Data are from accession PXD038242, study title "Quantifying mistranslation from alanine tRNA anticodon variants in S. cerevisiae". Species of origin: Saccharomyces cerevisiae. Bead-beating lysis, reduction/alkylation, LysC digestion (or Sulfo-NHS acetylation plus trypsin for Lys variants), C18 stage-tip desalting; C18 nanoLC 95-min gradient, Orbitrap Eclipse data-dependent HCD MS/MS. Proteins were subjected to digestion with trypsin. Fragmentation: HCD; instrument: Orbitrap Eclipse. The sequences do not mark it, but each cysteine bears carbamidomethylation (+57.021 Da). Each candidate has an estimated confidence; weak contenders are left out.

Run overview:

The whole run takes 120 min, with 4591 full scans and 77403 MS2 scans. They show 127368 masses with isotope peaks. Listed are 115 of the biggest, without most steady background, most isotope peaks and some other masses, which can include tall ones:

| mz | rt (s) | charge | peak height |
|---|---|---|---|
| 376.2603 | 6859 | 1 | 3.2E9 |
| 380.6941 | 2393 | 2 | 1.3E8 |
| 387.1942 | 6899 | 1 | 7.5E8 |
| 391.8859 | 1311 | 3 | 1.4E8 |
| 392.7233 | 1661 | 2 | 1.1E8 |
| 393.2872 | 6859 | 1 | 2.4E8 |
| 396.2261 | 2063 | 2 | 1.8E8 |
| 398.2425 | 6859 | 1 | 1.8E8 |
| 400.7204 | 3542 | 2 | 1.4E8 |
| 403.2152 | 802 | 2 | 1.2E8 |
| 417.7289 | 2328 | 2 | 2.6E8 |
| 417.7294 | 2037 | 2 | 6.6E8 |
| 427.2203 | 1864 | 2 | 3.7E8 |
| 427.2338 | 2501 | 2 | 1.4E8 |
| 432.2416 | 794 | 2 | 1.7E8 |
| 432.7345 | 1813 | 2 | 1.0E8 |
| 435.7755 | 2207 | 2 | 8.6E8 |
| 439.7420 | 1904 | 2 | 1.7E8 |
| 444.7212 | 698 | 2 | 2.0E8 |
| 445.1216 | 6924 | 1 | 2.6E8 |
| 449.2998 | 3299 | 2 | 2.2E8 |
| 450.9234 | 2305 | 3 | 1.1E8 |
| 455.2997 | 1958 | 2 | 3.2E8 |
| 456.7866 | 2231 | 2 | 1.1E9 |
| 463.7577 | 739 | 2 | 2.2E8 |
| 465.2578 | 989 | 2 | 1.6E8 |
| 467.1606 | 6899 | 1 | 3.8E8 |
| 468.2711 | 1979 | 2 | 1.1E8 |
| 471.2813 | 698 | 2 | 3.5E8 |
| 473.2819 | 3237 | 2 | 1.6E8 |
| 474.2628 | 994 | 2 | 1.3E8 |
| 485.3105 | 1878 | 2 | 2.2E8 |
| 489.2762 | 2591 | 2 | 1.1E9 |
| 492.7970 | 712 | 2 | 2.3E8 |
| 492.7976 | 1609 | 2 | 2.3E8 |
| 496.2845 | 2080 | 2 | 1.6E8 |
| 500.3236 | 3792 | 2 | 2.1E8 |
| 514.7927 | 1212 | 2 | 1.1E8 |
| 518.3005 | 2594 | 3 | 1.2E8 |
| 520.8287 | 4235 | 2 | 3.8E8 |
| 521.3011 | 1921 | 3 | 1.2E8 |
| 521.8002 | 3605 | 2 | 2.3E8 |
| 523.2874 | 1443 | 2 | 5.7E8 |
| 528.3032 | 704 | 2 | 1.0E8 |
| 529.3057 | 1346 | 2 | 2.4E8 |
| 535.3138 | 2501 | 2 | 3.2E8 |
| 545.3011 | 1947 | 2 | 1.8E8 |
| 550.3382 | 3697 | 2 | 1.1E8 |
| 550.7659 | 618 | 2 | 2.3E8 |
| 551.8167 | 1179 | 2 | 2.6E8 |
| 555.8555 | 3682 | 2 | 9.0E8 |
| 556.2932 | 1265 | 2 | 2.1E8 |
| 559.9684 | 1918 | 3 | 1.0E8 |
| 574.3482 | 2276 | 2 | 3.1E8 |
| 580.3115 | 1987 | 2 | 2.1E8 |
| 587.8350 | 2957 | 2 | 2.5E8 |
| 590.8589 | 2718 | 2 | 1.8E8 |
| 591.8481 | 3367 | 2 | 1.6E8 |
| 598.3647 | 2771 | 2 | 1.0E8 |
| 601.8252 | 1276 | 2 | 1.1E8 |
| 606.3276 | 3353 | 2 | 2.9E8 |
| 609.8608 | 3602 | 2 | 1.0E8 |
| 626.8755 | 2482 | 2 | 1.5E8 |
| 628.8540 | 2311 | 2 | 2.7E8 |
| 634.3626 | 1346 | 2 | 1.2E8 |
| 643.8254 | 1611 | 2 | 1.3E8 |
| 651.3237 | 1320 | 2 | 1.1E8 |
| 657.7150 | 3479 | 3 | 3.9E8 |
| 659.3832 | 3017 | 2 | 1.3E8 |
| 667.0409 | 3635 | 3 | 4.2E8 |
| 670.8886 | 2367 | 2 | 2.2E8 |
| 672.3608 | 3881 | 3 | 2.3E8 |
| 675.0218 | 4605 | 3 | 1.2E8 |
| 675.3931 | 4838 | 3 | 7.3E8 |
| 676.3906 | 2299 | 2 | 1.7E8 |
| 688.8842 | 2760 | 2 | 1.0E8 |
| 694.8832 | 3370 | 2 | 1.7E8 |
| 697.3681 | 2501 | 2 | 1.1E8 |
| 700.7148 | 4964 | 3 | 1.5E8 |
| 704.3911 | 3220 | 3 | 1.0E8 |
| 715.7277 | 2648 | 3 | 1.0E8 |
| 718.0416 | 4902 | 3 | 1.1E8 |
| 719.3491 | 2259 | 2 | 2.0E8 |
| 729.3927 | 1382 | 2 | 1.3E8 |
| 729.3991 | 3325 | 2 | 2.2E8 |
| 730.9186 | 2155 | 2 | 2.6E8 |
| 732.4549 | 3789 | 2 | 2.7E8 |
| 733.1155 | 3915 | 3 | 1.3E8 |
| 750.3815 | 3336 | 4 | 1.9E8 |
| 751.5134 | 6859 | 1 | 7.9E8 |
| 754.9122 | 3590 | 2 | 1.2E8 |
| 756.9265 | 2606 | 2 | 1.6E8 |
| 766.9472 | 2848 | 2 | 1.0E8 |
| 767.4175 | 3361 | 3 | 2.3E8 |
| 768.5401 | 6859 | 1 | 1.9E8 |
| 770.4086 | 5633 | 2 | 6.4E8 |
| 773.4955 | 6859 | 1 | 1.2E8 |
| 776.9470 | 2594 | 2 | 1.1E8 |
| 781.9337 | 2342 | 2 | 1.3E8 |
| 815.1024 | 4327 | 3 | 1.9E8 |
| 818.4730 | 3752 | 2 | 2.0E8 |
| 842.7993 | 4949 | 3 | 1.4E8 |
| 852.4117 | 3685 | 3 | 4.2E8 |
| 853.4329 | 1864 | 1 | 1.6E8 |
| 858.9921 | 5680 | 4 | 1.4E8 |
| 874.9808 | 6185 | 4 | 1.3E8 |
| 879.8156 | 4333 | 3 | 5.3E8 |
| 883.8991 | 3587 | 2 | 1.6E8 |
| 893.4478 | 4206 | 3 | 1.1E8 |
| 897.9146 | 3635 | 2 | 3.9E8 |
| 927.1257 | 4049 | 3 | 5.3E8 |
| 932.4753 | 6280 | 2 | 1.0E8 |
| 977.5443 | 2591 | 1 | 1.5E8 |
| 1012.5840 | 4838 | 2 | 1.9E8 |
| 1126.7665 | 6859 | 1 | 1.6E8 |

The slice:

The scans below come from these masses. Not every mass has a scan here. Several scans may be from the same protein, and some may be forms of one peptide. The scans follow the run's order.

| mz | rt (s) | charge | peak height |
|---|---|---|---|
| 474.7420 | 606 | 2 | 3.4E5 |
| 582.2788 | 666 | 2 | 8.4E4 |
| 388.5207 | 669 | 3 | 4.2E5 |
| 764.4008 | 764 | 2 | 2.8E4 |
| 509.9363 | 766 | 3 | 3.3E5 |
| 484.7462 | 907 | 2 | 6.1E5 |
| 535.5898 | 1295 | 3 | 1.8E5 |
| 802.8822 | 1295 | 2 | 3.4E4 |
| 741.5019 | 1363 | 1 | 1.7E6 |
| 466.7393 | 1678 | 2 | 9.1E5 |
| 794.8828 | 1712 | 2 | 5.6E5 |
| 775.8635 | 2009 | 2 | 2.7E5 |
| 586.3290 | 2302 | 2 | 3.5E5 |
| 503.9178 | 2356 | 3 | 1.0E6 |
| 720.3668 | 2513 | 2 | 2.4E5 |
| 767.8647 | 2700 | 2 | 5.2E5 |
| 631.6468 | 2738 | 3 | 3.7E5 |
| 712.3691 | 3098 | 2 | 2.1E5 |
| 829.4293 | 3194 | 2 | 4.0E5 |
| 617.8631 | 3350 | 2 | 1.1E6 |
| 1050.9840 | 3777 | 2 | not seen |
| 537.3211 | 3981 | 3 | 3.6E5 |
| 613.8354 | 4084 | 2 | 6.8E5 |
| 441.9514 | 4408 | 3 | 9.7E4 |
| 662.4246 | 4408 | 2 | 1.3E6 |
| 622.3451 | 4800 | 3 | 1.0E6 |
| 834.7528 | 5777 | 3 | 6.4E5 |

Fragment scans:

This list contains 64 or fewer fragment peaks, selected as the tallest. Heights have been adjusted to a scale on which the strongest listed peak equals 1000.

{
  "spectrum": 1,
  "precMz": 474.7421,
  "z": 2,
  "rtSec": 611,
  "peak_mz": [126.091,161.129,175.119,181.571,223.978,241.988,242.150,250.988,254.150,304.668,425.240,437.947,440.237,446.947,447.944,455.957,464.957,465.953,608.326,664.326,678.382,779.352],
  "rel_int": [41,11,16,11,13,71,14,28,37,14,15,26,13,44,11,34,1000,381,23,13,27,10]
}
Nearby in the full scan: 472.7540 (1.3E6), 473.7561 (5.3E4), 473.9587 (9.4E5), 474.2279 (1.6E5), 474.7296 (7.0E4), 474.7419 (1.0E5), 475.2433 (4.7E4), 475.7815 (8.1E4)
What each peak is:
175.119  y1
Putative peptide: STSEIQQR
ID confidence: 60%

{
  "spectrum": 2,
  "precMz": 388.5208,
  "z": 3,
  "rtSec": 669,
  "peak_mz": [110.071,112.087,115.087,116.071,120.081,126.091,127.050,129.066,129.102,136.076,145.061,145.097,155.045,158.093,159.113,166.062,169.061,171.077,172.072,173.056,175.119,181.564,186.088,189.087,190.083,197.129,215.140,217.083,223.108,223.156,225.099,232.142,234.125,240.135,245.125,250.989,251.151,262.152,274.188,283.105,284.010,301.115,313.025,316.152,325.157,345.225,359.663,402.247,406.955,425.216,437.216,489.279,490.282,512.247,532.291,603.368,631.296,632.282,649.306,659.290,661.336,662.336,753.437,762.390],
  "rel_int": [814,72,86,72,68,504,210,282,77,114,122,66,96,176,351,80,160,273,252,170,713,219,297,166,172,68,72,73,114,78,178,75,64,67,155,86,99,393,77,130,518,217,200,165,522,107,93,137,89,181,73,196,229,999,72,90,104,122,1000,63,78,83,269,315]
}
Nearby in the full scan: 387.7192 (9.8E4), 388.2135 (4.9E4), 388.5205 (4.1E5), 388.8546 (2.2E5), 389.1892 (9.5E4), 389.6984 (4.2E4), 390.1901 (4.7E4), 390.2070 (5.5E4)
What each peak is:
649.306  y5
512.247  y4
110.071  immonium H
175.119  y1
325.157  y5++
262.152  y2
762.390  y6
186.088  internal GQ
301.115  internal DGQ
425.216  y3
225.099  internal HS
158.093  y1-NH3
173.056  internal DG
189.087  a2
316.152  y5-H2O++
245.125  y2-NH3
632.282  y5-NH3
145.061  internal DG-CO
136.076  immonium Y
631.296  y5-H2O
251.151  internal IH
223.156  internal IH-CO
217.083  b2
437.216  y7-NH3++
112.087  immonium R-NH3
Putative peptide: TDGQIHSYSR
ID confidence: 99%

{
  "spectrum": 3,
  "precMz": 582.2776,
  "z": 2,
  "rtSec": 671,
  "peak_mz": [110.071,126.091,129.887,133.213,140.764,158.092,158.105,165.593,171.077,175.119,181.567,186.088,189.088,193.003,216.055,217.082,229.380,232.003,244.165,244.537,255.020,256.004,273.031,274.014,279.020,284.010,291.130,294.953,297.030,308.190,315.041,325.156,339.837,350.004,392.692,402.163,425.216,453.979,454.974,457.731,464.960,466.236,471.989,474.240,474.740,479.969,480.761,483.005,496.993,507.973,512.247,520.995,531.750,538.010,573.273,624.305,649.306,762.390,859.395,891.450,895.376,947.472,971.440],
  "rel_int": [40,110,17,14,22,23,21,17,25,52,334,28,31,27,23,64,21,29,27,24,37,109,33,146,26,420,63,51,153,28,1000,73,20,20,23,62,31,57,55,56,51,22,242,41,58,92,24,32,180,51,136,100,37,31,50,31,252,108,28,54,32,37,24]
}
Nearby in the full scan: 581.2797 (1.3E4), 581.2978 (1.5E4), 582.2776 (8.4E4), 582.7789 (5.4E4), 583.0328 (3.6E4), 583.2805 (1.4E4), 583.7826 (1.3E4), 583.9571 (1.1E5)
The same neutral mass as scan 2, at another charge and at about the same time. The peaks in common include scan 2's b2, y1, y3, y4, y5, y5++ and y6.
What each peak is:
649.306  y5
512.247  y4
762.390  y6
325.156  y5++
217.082  b2
402.163  b4
175.119  y1
573.273  p-H2O++
474.240  y8++
110.071  immonium H
947.472  y8
531.750  y9++
425.216  y3
189.088  a2
158.092  y1-NH3
Putative peptide: TDGQIHSYSR
ID confidence: 99%

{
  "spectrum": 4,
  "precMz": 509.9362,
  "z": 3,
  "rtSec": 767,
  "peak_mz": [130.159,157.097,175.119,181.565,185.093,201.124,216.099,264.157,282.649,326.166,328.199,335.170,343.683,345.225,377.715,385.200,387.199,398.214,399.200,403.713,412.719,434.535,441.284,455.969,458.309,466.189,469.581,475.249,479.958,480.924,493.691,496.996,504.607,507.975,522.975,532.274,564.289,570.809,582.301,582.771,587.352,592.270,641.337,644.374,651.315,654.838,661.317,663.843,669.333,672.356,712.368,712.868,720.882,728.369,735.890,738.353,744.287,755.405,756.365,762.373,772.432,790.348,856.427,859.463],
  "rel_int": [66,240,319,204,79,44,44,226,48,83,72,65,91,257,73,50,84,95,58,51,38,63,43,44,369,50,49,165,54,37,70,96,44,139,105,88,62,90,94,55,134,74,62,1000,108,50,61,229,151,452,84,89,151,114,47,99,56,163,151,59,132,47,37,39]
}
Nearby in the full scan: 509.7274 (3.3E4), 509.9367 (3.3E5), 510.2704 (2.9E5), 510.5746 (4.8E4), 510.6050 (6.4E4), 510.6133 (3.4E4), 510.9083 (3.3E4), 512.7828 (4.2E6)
What each peak is:
644.374  y5
672.356  y12++
458.309  y3
175.119  y1
345.225  y2
157.097  a2
663.843  y12-NH3++
755.405  y6-NH3
756.365  b8
669.333  b7
720.882  y13++
587.352  y4
772.432  y6
728.369  a8
738.353  b8-H2O
398.214  b4
582.301  b6
712.868  y13-NH3++ isotope
712.368  y13-NH3++
326.166  b7-H2O++
185.093  b2
377.715  y6-H2O++
328.199  y2-NH3
335.170  b7++
641.337  a7
564.289  b6-H2O
282.649  b6-H2O++
216.099  internal SQ
441.284  y3-NH3
859.463  y7
480.924  y13+++
Putative peptide: SPGRPSSSQGEIK(ac)R
ID confidence: 99%

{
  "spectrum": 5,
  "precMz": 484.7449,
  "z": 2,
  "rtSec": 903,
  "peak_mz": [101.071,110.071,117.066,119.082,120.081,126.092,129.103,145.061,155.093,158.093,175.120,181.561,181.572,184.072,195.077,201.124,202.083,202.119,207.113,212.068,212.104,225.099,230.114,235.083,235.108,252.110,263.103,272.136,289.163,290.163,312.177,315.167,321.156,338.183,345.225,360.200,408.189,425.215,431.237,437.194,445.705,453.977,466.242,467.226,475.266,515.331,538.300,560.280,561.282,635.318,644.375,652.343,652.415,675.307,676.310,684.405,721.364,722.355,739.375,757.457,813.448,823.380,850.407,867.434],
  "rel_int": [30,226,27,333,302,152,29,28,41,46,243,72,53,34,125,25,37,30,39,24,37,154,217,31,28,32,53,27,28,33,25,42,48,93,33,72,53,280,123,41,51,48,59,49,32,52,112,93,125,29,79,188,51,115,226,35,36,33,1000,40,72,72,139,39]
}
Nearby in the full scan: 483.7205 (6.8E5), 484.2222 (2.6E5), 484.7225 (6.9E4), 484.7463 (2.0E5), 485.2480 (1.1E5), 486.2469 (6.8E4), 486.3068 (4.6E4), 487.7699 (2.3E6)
What each peak is:
739.375  y6
425.215  y3
175.120  y1
230.114  b2
652.343  y5
850.407  y7-NH3
538.300  y4
338.183  y2
408.189  y3-NH3
321.156  y2-NH3
158.093  y1-NH3
315.167  internal SNL
867.434  y7
212.104  b2-H2O
202.083  internal SN
721.364  y6-H2O
184.072  internal SN-H2O
722.355  y6-NH3
101.071  immonium Q
202.119  a2
635.318  y5-NH3
201.124  internal LS
Putative peptide: TQSNLSYR
ID confidence: 99%
Probably co-isolated: GSFDEAANR, 2+, precursor 483.72. Ions: b2 145.061, y2 289.163, y3 360.200, y4 431.237, y5 560.280, y6 675.307

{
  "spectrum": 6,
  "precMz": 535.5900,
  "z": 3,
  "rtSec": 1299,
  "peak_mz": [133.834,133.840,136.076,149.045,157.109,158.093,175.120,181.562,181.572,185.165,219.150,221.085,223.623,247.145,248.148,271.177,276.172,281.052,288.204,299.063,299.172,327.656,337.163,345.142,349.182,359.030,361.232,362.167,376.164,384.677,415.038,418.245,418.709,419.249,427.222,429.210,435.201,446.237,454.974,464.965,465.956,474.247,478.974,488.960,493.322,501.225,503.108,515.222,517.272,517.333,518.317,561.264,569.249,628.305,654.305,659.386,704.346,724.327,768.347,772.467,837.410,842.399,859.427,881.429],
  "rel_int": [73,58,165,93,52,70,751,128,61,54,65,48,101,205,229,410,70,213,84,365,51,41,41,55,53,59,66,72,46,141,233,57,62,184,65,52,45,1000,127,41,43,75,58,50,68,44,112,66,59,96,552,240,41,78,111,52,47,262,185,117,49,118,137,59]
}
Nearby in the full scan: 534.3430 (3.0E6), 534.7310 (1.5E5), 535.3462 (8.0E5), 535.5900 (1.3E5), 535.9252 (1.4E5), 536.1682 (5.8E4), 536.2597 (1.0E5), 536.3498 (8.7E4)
What each peak is:
446.237  y4
175.120  y1
724.327  y6
561.264  y5
768.347  b6
136.076  immonium Y
384.677  b6++
654.305  b5
223.623  y4++
158.093  y1-NH3
881.429  b7
349.182  y3
429.210  y4-NH3
157.109  y1-H2O
837.410  y7
704.346  b6-CH4SO
376.164  b6-NH3++
569.249  internal HM(ox)K(ac)N
327.656  b5++
337.163  b3
Putative peptide: AQHM(ox)K(ac)NIYDPSSR
ID confidence: 99%

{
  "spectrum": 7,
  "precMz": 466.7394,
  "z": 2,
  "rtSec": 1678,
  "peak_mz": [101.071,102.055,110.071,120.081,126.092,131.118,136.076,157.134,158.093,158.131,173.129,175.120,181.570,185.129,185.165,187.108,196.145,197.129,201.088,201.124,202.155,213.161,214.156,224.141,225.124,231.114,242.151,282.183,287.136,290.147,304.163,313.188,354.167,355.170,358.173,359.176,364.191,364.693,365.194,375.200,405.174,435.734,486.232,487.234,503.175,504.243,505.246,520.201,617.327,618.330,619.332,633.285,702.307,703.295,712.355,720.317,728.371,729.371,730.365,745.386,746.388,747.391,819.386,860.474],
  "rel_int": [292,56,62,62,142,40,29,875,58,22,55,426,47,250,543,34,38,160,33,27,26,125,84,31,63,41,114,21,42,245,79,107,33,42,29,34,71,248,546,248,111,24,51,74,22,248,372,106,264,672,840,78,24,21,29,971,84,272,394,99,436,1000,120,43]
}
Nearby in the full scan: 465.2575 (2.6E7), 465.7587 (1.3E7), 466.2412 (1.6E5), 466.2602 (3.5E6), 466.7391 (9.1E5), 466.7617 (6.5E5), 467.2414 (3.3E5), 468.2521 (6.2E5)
What each peak is:
720.317  y6
185.165  a2
175.120  y1
290.147  y2
213.161  b2
819.386  y7
405.174  y3
520.201  y4
633.285  y5
158.093  y1-NH3
702.307  y6-H2O
503.175  y4-NH3
282.183  b3-H2O
703.295  y6-NH3
Putative peptide: LVSLDDDR
ID confidence: 99%
Probably co-isolated: ALQLEAER, 2+, precursor 465.26. Ions: b2 185.129, y2 304.163, b3 313.188, y3 375.200, y4 504.243, y5 617.327, y6 745.386

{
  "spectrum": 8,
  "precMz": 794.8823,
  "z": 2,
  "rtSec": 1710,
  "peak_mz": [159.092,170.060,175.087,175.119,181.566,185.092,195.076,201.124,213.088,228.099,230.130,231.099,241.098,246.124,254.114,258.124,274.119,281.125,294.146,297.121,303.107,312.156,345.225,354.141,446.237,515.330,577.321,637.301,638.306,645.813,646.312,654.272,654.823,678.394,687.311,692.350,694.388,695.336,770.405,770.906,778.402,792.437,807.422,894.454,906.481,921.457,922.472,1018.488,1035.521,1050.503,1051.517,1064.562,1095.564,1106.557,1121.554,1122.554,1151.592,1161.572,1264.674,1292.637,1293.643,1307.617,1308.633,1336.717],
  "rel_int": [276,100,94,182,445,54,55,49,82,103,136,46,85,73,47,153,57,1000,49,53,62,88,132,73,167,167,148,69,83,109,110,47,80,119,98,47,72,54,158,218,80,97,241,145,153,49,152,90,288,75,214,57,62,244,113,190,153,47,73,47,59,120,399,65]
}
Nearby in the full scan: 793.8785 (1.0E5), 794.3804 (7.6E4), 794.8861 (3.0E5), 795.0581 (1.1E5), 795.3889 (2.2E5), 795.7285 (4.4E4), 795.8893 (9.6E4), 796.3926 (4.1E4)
Compared with scan 6, this peptide measures about 16.00 Da lighter. Recurring here: that scan's y1 and y4. Moved by the same mass: that scan's b5 to 638.306.
What each peak is:
175.119  y1
446.237  y4
1121.554  y9
638.306  b5
695.336  y11++
Putative peptide: AQHMK(ac)NIYDPSSR
ID confidence: 90%

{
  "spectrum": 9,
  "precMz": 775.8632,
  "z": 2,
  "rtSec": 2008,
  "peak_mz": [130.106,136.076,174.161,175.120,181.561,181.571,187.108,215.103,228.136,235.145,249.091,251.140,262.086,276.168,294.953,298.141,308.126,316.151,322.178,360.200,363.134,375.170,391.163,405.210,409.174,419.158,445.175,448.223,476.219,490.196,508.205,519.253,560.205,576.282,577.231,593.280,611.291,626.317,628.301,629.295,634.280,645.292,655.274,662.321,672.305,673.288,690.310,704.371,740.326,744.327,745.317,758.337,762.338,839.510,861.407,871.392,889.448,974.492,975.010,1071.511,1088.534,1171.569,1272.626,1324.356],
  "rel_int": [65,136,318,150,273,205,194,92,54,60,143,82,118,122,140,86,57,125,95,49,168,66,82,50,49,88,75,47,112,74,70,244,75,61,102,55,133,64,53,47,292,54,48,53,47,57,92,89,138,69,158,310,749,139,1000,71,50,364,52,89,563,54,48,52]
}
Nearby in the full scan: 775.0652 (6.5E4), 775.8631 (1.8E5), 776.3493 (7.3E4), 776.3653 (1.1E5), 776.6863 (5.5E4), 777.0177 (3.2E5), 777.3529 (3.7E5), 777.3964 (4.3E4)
What each peak is:
861.407  y7
762.338  y6
1088.534  y9
974.492  y8
634.280  y5
519.253  y4
187.108  a2
363.134  internal TM(ox)N
745.317  y6-NH3
175.120  y1
249.091  internal TM(ox)
316.151  b3
276.168  y2
262.086  internal M(ox)N
476.219  internal TM(ox)NL
577.231  b5
215.103  b2
690.310  b6
1071.511  y9-NH3
298.141  b3-H2O
445.175  b4-H2O
560.205  b5-NH3
744.327  y6-H2O
375.170  internal M(ox)NL
626.317  b6-CH4SO
673.288  b6-NH3
228.136  internal NL
1171.569  y10-CH4SO
662.321  a6
405.210  y3
1272.626  y11-CH4SO
672.305  b6-H2O
Putative peptide: DVTM(ox)NLVQDNETR
ID confidence: 99%

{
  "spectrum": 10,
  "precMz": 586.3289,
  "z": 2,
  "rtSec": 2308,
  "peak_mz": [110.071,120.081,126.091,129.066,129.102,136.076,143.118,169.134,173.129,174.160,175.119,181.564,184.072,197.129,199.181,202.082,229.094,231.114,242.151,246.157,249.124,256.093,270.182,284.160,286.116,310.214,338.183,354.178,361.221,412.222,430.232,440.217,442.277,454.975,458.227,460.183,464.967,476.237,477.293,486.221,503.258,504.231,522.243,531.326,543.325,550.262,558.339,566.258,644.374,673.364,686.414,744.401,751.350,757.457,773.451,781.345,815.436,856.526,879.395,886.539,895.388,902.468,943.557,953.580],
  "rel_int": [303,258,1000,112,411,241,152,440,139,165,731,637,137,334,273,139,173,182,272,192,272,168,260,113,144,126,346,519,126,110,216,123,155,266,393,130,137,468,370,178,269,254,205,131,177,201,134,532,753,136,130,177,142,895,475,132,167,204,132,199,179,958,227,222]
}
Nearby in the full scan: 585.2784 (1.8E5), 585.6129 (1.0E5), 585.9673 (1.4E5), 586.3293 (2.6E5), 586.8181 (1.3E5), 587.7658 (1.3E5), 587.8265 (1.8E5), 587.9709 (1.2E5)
What each peak is:
126.091  immonium K(ac)-NH3
175.119  y1
773.451  y6
943.557  y8
886.539  y7
229.094  b2
143.118  immonium K(ac)
286.116  b3
686.414  y5
Putative peptide: NNGLSK(ac)ELVR
ID confidence: 65%

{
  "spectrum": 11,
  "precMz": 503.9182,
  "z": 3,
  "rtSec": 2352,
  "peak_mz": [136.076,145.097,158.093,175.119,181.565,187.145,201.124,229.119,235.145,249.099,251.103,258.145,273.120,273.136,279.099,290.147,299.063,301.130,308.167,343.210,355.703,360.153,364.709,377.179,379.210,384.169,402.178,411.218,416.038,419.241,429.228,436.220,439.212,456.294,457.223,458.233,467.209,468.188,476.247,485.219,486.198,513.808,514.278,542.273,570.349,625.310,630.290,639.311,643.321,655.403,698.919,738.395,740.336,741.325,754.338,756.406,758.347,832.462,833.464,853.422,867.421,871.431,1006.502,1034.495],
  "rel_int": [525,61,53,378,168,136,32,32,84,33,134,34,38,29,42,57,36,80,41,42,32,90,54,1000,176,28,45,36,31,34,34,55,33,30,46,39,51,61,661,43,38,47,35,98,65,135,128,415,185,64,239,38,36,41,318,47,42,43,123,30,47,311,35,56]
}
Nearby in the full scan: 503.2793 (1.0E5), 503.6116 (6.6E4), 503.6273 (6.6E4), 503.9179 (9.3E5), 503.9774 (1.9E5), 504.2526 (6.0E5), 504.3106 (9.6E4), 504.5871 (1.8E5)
What each peak is:
377.179  y3
476.247  y4
136.076  immonium Y
639.311  y5
175.119  y1
754.338  y6
871.431  b7
643.321  b5
379.210  b3
625.310  b5-H2O
251.103  internal DY-CO
542.273  b4
360.153  y3-NH3
301.130  internal HY
290.147  y2
1034.495  b8
436.220  b7++
158.093  y1-NH3
867.421  y7
756.406  b6
402.178  internal HYT
279.099  internal DY
458.233  y4-H2O
273.120  y2-NH3
738.395  b6-H2O
1006.502  a8
514.278  a4
201.124  internal LD-CO
229.119  internal LD
853.422  b7-H2O
273.136  internal HY-CO
384.169  internal HYT-H2O
Putative peptide: LQHYTLDYVSDR
ID confidence: 99%

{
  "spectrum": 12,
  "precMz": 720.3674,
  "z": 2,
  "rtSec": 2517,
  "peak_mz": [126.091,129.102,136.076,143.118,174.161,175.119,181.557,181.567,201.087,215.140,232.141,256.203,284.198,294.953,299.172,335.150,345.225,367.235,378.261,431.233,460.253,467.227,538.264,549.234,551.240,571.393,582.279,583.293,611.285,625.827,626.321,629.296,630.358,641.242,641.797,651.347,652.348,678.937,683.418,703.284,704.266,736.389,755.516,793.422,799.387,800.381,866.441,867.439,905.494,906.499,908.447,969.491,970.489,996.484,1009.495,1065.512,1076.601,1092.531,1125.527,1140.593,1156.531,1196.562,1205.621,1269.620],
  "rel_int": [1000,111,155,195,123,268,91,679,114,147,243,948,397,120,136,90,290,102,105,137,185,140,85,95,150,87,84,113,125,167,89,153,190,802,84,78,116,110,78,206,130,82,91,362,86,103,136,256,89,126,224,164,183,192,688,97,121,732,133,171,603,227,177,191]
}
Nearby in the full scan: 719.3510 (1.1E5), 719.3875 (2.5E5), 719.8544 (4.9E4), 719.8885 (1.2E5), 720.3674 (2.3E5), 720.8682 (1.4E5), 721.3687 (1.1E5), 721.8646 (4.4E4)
What each peak is:
126.091  immonium K(ac)-NH3
256.203  a2
1092.531  y9-CH4SO
1009.495  y8
1156.531  y9
284.198  b2
793.422  y6
345.225  y3
175.119  y1
232.141  y2
908.447  y7
143.118  a1
1269.620  y10
630.358  y5
460.253  y4
1205.621  y10-CH4SO
136.076  immonium Y
629.296  b5-H2O
431.233  b3
367.235  b3-CH4SO
Putative peptide: K(ac)LM(ox)TDYK(ac)DIGR
ID confidence: 90%

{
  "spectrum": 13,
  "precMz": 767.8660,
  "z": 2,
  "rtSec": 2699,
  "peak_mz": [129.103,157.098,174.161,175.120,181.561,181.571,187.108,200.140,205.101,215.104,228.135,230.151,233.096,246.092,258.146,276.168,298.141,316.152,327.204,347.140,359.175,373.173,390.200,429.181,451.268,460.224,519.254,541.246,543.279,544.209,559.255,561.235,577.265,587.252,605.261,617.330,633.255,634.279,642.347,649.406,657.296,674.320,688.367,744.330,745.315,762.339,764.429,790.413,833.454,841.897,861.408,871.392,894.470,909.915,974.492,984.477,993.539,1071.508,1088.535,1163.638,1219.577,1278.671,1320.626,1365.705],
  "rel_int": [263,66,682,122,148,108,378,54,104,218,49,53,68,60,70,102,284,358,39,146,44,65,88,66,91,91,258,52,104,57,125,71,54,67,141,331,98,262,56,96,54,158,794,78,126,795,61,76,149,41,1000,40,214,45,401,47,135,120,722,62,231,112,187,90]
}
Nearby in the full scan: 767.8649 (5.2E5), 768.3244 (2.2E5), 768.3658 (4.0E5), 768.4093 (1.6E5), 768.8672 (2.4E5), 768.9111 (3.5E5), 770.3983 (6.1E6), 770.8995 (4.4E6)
Relative to scan 9, this peptide measures about 15.99 Da lighter. Shared peaks include scan 9's y1, y2, y4, y5, y6, y7, y8 and y9. Moved by the same mass: scan 9's b5 to 561.235, b6 to 674.320.
What each peak is:
861.408  y7
762.339  y6
1088.535  y9
974.492  y8
187.108  a2
316.152  b3
298.141  b3-H2O
634.279  y5
519.254  y4
1219.577  y10
215.104  b2
1320.626  y11
674.320  b6
347.140  internal TMN
745.315  y6-NH3
175.120  y1
1071.508  y9-NH3
205.101  internal TM-CO
276.168  y2
460.224  internal TMNL
744.330  y6-H2O
561.235  b5
233.096  internal TM
429.181  b4-H2O
246.092  internal MN
544.209  b5-NH3
200.140  internal NL-CO
657.296  b6-NH3
228.135  internal NL
359.175  internal MNL
327.204  internal NLV
Putative peptide: DVTMNLVQDNETR
ID confidence: 99%

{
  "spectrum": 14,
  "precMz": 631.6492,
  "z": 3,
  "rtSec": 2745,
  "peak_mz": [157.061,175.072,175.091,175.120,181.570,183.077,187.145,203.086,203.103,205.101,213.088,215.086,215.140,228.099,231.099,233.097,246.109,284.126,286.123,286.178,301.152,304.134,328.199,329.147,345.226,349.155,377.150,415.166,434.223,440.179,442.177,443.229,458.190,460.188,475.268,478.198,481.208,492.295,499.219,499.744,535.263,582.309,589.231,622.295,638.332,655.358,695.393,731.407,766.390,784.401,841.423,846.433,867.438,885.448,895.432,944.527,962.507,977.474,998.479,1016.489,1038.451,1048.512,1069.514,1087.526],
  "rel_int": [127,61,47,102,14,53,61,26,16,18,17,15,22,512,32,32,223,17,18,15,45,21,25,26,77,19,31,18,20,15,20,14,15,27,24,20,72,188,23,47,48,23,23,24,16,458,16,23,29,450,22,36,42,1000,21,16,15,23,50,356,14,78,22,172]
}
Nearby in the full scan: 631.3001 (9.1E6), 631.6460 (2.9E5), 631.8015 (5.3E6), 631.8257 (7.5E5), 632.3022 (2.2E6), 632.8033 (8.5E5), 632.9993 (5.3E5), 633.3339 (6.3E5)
What each peak is: -
Putative peptide: no confident match

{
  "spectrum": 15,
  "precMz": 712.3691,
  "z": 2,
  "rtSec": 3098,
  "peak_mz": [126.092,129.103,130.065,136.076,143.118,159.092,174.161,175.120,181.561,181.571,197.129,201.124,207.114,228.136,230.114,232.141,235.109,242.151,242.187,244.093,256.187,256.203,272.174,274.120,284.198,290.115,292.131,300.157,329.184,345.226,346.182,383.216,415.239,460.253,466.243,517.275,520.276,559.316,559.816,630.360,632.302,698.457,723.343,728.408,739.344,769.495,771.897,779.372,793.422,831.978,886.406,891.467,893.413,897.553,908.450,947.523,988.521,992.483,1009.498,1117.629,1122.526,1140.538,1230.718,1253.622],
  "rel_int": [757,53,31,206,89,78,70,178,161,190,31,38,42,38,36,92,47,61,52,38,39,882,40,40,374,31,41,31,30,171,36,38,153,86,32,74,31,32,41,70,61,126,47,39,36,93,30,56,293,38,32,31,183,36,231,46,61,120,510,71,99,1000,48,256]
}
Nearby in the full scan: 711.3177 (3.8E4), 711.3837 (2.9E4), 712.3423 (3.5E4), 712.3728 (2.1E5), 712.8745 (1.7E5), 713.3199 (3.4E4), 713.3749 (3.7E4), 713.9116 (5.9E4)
Against scan 12, this peptide measures about 16.00 Da lighter. Shared peaks include scan 12's y1, y2, y3, y4, y5, y6, y7 and y8. Moved by the same mass: scan 12's b3 to 415.239, y9 to 1140.538, y10 to 1253.622.
What each peak is:
1140.538  y9
256.203  a2
126.092  immonium K(ac)-NH3
1009.498  y8
284.198  b2
793.422  y6
1253.622  y10
908.450  y7
136.076  immonium Y
175.120  y1
345.226  y3
415.239  b3
1122.526  y9-H2O
232.141  y2
143.118  a1
460.253  y4
630.360  y5
346.182  internal LMT
Putative peptide: K(ac)LMTDYK(ac)DIGR
ID confidence: 90%

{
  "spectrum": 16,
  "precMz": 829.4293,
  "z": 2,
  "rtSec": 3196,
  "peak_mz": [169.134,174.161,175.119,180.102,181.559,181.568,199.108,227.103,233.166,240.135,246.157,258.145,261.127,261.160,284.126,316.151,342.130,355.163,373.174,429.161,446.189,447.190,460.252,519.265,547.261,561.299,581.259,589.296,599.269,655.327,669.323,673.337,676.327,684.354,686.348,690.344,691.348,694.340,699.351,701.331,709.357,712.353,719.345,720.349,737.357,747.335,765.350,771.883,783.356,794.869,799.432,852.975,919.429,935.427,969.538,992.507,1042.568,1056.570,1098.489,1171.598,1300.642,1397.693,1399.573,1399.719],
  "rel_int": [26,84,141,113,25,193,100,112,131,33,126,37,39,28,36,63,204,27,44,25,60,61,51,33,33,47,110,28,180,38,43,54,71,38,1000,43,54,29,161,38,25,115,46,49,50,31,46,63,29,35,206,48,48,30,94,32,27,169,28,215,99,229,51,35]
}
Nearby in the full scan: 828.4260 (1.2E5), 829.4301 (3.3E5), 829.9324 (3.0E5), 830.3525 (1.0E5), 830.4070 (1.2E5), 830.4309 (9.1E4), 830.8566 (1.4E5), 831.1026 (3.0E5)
What each peak is:
686.348  y5
1397.693  y11
1171.598  y9
799.432  y6
342.130  internal PED
599.269  internal PEDSK(ac)
1056.570  y8
699.351  y11++
175.119  y1
233.166  a2
712.353  internal PEDSK(ac)I
227.103  internal PE
199.108  internal PE-CO
1300.642  y10
969.538  y7
460.252  y3
373.174  internal DSK(ac)
669.323  y5-NH3
690.344  y11-H2O++
258.145  internal SK(ac)
240.135  internal SK(ac)-H2O
589.296  y4
261.160  b2
355.163  internal DSK(ac)-H2O
429.161  internal PEDS
Putative peptide: LFPEDSK(ac)IPEK(ac)DR
ID confidence: 90%

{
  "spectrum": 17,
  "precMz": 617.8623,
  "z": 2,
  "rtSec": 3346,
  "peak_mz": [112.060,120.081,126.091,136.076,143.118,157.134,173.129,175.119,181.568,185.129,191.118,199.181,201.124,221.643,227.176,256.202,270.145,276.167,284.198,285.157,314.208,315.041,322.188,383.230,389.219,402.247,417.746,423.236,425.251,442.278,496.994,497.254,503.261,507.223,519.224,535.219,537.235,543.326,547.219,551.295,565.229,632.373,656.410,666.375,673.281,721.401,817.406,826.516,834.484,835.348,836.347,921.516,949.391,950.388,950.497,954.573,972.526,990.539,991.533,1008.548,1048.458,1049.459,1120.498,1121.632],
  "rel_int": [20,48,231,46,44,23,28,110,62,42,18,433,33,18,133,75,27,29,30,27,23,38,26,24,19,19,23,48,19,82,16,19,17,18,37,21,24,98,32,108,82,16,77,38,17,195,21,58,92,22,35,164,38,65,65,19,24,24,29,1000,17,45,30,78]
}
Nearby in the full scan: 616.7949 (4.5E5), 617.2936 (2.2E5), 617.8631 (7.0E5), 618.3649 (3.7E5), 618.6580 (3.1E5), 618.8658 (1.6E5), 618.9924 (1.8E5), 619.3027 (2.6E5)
What each peak is:
1008.548  y8
199.181  a2
126.091  immonium K(ac)-NH3
721.401  y5
921.516  y7
227.176  b2
175.119  y1
551.295  y4
834.484  y6
1121.632  y9
256.202  internal LK(ac)-CO
120.081  immonium F
423.236  y3
143.118  immonium K(ac)
201.124  internal IS
284.198  internal LK(ac)
276.167  y2
173.129  internal IS-CO
990.539  y8-H2O
383.230  b4-H2O
314.208  b3
417.746  y6++
Putative peptide: IISSLK(ac)QFTR
ID confidence: 99%

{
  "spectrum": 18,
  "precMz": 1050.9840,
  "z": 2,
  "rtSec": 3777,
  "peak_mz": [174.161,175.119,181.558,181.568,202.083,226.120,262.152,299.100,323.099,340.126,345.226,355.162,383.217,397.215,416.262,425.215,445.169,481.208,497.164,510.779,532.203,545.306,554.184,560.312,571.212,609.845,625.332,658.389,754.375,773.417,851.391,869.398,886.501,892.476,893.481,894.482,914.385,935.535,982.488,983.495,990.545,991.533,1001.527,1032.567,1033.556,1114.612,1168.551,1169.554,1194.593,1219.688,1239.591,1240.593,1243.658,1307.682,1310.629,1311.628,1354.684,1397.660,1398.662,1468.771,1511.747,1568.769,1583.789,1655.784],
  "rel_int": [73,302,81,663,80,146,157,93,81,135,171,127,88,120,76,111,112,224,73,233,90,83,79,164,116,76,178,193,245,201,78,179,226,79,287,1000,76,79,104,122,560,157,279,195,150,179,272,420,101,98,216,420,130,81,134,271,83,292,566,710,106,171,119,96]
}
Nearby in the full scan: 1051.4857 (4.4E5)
What each peak is:
1468.771  y12
175.119  y1
1001.527  y8
886.501  y7
773.417  y6
658.389  y5
1114.612  y9
340.126  b3-H2O
1243.658  y10
355.162  internal PQE
1583.789  y13
545.306  y4
1354.684  y11-NH3
416.262  y3
Putative peptide: ENNCDPQELDIDIEQIR
ID confidence: 99%

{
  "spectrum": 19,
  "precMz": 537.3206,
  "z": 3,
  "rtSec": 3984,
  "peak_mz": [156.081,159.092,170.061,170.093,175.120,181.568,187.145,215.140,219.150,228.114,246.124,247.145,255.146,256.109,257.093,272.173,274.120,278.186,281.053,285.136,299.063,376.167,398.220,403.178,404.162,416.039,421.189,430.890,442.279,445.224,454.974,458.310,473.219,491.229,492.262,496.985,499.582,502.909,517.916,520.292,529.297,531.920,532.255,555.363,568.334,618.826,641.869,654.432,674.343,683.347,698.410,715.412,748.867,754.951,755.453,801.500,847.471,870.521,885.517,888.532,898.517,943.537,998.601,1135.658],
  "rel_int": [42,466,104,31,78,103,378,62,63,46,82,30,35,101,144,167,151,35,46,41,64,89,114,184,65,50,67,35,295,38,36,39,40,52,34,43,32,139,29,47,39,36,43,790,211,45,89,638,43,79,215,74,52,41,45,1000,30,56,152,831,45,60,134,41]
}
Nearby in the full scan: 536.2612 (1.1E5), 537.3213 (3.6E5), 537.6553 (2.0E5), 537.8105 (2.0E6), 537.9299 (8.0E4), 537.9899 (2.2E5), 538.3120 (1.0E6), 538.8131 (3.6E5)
What each peak is:
187.145  a2
698.410  y10++
568.334  y8++
885.517  y6
998.601  y7
641.869  y9++
175.120  y1
715.412  y5
215.140  b2
755.453  y11++ isotope
1135.658  y8
754.951  y11++
458.310  y3
Putative peptide: TLLFHIK(ac)EQIK(ac)R
ID confidence: 90%

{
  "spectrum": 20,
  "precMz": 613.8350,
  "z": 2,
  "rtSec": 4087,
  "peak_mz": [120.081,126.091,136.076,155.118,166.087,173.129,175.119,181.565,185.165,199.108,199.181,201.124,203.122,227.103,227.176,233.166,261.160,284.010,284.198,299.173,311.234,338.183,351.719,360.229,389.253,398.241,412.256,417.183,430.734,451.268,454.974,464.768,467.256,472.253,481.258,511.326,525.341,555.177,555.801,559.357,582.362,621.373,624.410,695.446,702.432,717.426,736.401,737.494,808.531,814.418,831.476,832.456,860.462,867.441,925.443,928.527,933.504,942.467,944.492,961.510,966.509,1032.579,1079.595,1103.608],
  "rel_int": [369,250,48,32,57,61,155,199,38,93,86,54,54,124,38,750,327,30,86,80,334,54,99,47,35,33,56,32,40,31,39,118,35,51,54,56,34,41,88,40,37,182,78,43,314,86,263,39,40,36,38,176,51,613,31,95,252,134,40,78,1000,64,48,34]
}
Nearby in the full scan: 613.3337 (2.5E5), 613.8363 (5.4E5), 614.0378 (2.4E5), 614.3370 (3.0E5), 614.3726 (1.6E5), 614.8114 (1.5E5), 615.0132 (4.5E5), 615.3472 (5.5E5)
What each peak is:
966.509  y7
233.166  a2
867.441  y6
120.081  immonium F
261.160  b2
736.401  y5
126.091  immonium K(ac)-NH3
621.373  y4
175.119  y1
284.198  internal K(ac)L
338.183  y2
136.076  immonium Y
1079.595  y8
360.229  b3
417.183  internal MDK(ac)
451.268  y3
Putative peptide: FIVMDK(ac)LYR
ID confidence: 99%

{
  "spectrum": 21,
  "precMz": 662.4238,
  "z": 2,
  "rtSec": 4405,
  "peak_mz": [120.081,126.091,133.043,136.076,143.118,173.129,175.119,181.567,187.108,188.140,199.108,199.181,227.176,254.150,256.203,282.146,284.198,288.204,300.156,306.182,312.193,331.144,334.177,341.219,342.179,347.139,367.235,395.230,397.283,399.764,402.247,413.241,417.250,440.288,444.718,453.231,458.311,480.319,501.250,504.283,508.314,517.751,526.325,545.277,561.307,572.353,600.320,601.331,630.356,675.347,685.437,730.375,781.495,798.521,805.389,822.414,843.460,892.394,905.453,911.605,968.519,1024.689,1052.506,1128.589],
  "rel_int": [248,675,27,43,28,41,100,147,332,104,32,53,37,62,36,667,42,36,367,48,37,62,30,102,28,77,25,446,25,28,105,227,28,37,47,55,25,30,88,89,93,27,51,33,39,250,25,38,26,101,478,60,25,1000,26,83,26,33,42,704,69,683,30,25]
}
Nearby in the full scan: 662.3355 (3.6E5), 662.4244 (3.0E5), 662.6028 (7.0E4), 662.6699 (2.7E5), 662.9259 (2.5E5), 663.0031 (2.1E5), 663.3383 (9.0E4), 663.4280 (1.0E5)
What each peak is:
798.521  y6
911.605  y7
1024.689  y8
126.091  immonium K(ac)-NH3
282.146  b2-H2O
685.437  y5
395.230  b3-H2O
300.156  b2
572.353  y4
413.241  b3
402.247  y3
175.119  y1
508.314  b4-H2O
199.181  internal LI-CO
526.325  b4
284.198  internal K(ac)L
227.176  internal LI
256.203  internal K(ac)L-CO
288.204  y2
399.764  y6++
143.118  immonium K(ac)
397.283  internal K(ac)LI
781.495  y6-NH3
Putative peptide: EK(ac)LILLK(ac)NIR
ID confidence: 90%

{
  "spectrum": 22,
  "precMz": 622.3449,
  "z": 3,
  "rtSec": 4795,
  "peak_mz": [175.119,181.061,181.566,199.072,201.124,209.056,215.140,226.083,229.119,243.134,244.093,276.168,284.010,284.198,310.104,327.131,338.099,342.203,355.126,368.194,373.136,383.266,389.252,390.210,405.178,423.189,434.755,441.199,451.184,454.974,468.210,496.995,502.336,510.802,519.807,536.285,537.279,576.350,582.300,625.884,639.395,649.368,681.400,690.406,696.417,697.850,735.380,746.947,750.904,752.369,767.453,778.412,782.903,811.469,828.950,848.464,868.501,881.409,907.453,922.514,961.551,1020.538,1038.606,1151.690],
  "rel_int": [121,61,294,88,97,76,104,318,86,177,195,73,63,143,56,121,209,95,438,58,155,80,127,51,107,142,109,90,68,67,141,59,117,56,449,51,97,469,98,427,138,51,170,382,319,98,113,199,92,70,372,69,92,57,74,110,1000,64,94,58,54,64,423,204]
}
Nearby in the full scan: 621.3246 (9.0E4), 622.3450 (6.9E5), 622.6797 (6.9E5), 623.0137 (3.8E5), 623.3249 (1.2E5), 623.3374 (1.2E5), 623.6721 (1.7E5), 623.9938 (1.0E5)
What each peak is:
868.501  y8
576.350  y10++
519.807  y9++
355.126  b3-H2O
625.884  y11++
1038.606  y9
690.406  y12++
767.453  y7
696.417  y6
226.083  b2-H2O
1151.690  y10
746.947  y13++
244.093  b2
243.134  internal EL
681.400  y12-H2O++
373.136  b3
284.198  internal LK(ac)
468.210  b4-H2O
639.395  y5
389.252  y3
175.119  y1
502.336  y4
434.755  y8++
215.140  internal LT
201.124  internal EV-CO
342.203  internal LEV
229.119  internal EV
383.266  internal VLK(ac)
276.168  y2
811.469  y14++
510.802  y9-H2O++
Putative peptide: ENELEVLK(ac)TAGHLLTR
ID confidence: 99%

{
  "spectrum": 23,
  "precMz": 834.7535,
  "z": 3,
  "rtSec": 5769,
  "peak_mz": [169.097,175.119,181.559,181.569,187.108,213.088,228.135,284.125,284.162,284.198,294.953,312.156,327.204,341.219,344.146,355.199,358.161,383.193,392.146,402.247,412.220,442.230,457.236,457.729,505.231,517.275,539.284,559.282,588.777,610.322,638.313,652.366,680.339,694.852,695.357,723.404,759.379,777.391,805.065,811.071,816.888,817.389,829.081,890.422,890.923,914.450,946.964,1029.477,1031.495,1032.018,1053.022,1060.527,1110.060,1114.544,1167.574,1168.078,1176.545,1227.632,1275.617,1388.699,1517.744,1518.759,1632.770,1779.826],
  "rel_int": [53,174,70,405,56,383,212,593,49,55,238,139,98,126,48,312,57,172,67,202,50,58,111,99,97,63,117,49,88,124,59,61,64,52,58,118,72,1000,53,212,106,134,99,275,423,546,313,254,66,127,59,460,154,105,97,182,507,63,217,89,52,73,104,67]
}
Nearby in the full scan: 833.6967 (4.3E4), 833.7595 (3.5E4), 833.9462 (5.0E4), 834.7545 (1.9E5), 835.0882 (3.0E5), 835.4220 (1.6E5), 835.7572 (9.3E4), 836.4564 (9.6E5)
What each peak is:
777.391  y6
284.125  b3
914.450  y7
1176.545  y9
1060.527  y17++
890.923  y14++ isotope
213.088  internal PD
946.964  y15++
355.199  a4
890.422  y14++
1029.477  y8
1275.617  y10
228.135  internal GK(ac)
811.071  y20+++
402.247  y3
1168.078  y19++ isotope
175.119  y1
383.193  b4
1110.060  y18++
312.156  internal PDV
817.389  y13++ isotope
1032.018  y16++
341.219  internal GK(ac)L
610.322  b6
723.404  b7
539.284  internal PDVGK(ac)
816.888  y13++
1114.544  b10
1632.770  y13
457.729  y7++
829.081  p-NH3+++
327.204  internal VGK(ac)
505.231  internal LFDE
1167.574  y19++
1388.699  y11
588.777  y9++
1518.759  y12 isotope
759.379  y12++
392.146  internal FDE
1779.826  y14
680.339  y5
1227.632  b11
517.275  y4
652.366  internal PDVGK(ac)L
638.313  y10++
695.357  y11++ isotope
442.230  internal DVGK(ac)
358.161  internal DEL
284.198  internal K(ac)L
169.097  b2
694.852  y11++
1517.744  y12
Putative peptide: APDVGK(ac)LFDELVFDHPYDQVR
ID confidence: 99%

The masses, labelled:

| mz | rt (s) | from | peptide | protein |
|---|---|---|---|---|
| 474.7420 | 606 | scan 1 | STSEIQQR (uncertain) | BLM10, if the peptide is right |
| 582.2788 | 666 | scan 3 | TDGQIHSYSR | BLM10 |
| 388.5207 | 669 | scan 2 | TDGQIHSYSR | BLM10 |
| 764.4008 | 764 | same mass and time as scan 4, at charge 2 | SPGRPSSSQGEIK(ac)R | BLM10 |
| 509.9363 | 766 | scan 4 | SPGRPSSSQGEIK(ac)R | BLM10 |
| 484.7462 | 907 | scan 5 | TQSNLSYR | BLM10 |
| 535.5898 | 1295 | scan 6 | AQHM(ox)K(ac)NIYDPSSR | BLM10 |
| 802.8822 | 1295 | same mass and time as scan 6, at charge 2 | AQHM(ox)K(ac)NIYDPSSR | BLM10 |
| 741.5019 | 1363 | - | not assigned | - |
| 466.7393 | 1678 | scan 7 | LVSLDDDR | BLM10 |
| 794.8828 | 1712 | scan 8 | AQHMK(ac)NIYDPSSR | BLM10 |
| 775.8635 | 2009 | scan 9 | DVTM(ox)NLVQDNETR | BLM10 |
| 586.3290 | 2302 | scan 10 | NNGLSK(ac)ELVR (uncertain) | BLM10, if the peptide is right |
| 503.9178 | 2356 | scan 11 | LQHYTLDYVSDR | BLM10 |
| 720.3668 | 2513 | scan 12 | K(ac)LM(ox)TDYK(ac)DIGR | BLM10 |
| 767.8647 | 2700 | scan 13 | DVTMNLVQDNETR | BLM10 |
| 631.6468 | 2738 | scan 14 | not assigned | - |
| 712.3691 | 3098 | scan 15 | K(ac)LMTDYK(ac)DIGR | BLM10 |
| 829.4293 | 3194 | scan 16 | LFPEDSK(ac)IPEK(ac)DR | BLM10 |
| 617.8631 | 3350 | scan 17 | IISSLK(ac)QFTR | BLM10 |
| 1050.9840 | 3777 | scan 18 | ENNCDPQELDIDIEQIR | BLM10 |
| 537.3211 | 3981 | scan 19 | TLLFHIK(ac)EQIK(ac)R | BLM10 |
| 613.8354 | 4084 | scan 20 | FIVMDK(ac)LYR | BLM10 |
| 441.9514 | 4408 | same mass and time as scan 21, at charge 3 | EK(ac)LILLK(ac)NIR | BLM10 |
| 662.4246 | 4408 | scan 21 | EK(ac)LILLK(ac)NIR | BLM10 |
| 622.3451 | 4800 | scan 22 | ENELEVLK(ac)TAGHLLTR | BLM10 |
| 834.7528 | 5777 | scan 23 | APDVGK(ac)LFDELVFDHPYDQVR | BLM10 |

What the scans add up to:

- Scans 2, 3, 4, 5, 6, 7, 8, 9, 11, 12, 13, 15, 16, 17, 18, 19, 20, 21, 22 and 23: 16 peptides of Proteasome activator BLM10 (BLM10, P43583). These scans cover residues 29-42, 86-110, 290-297, 481-490, 638-647, 651-659, 842-853, 937-949, 1039-1073, 1352-1362, 1593-1608, 1613-1625 and 1778-1798 of its 2143 residues. Scans 1 and 10 may belong here too.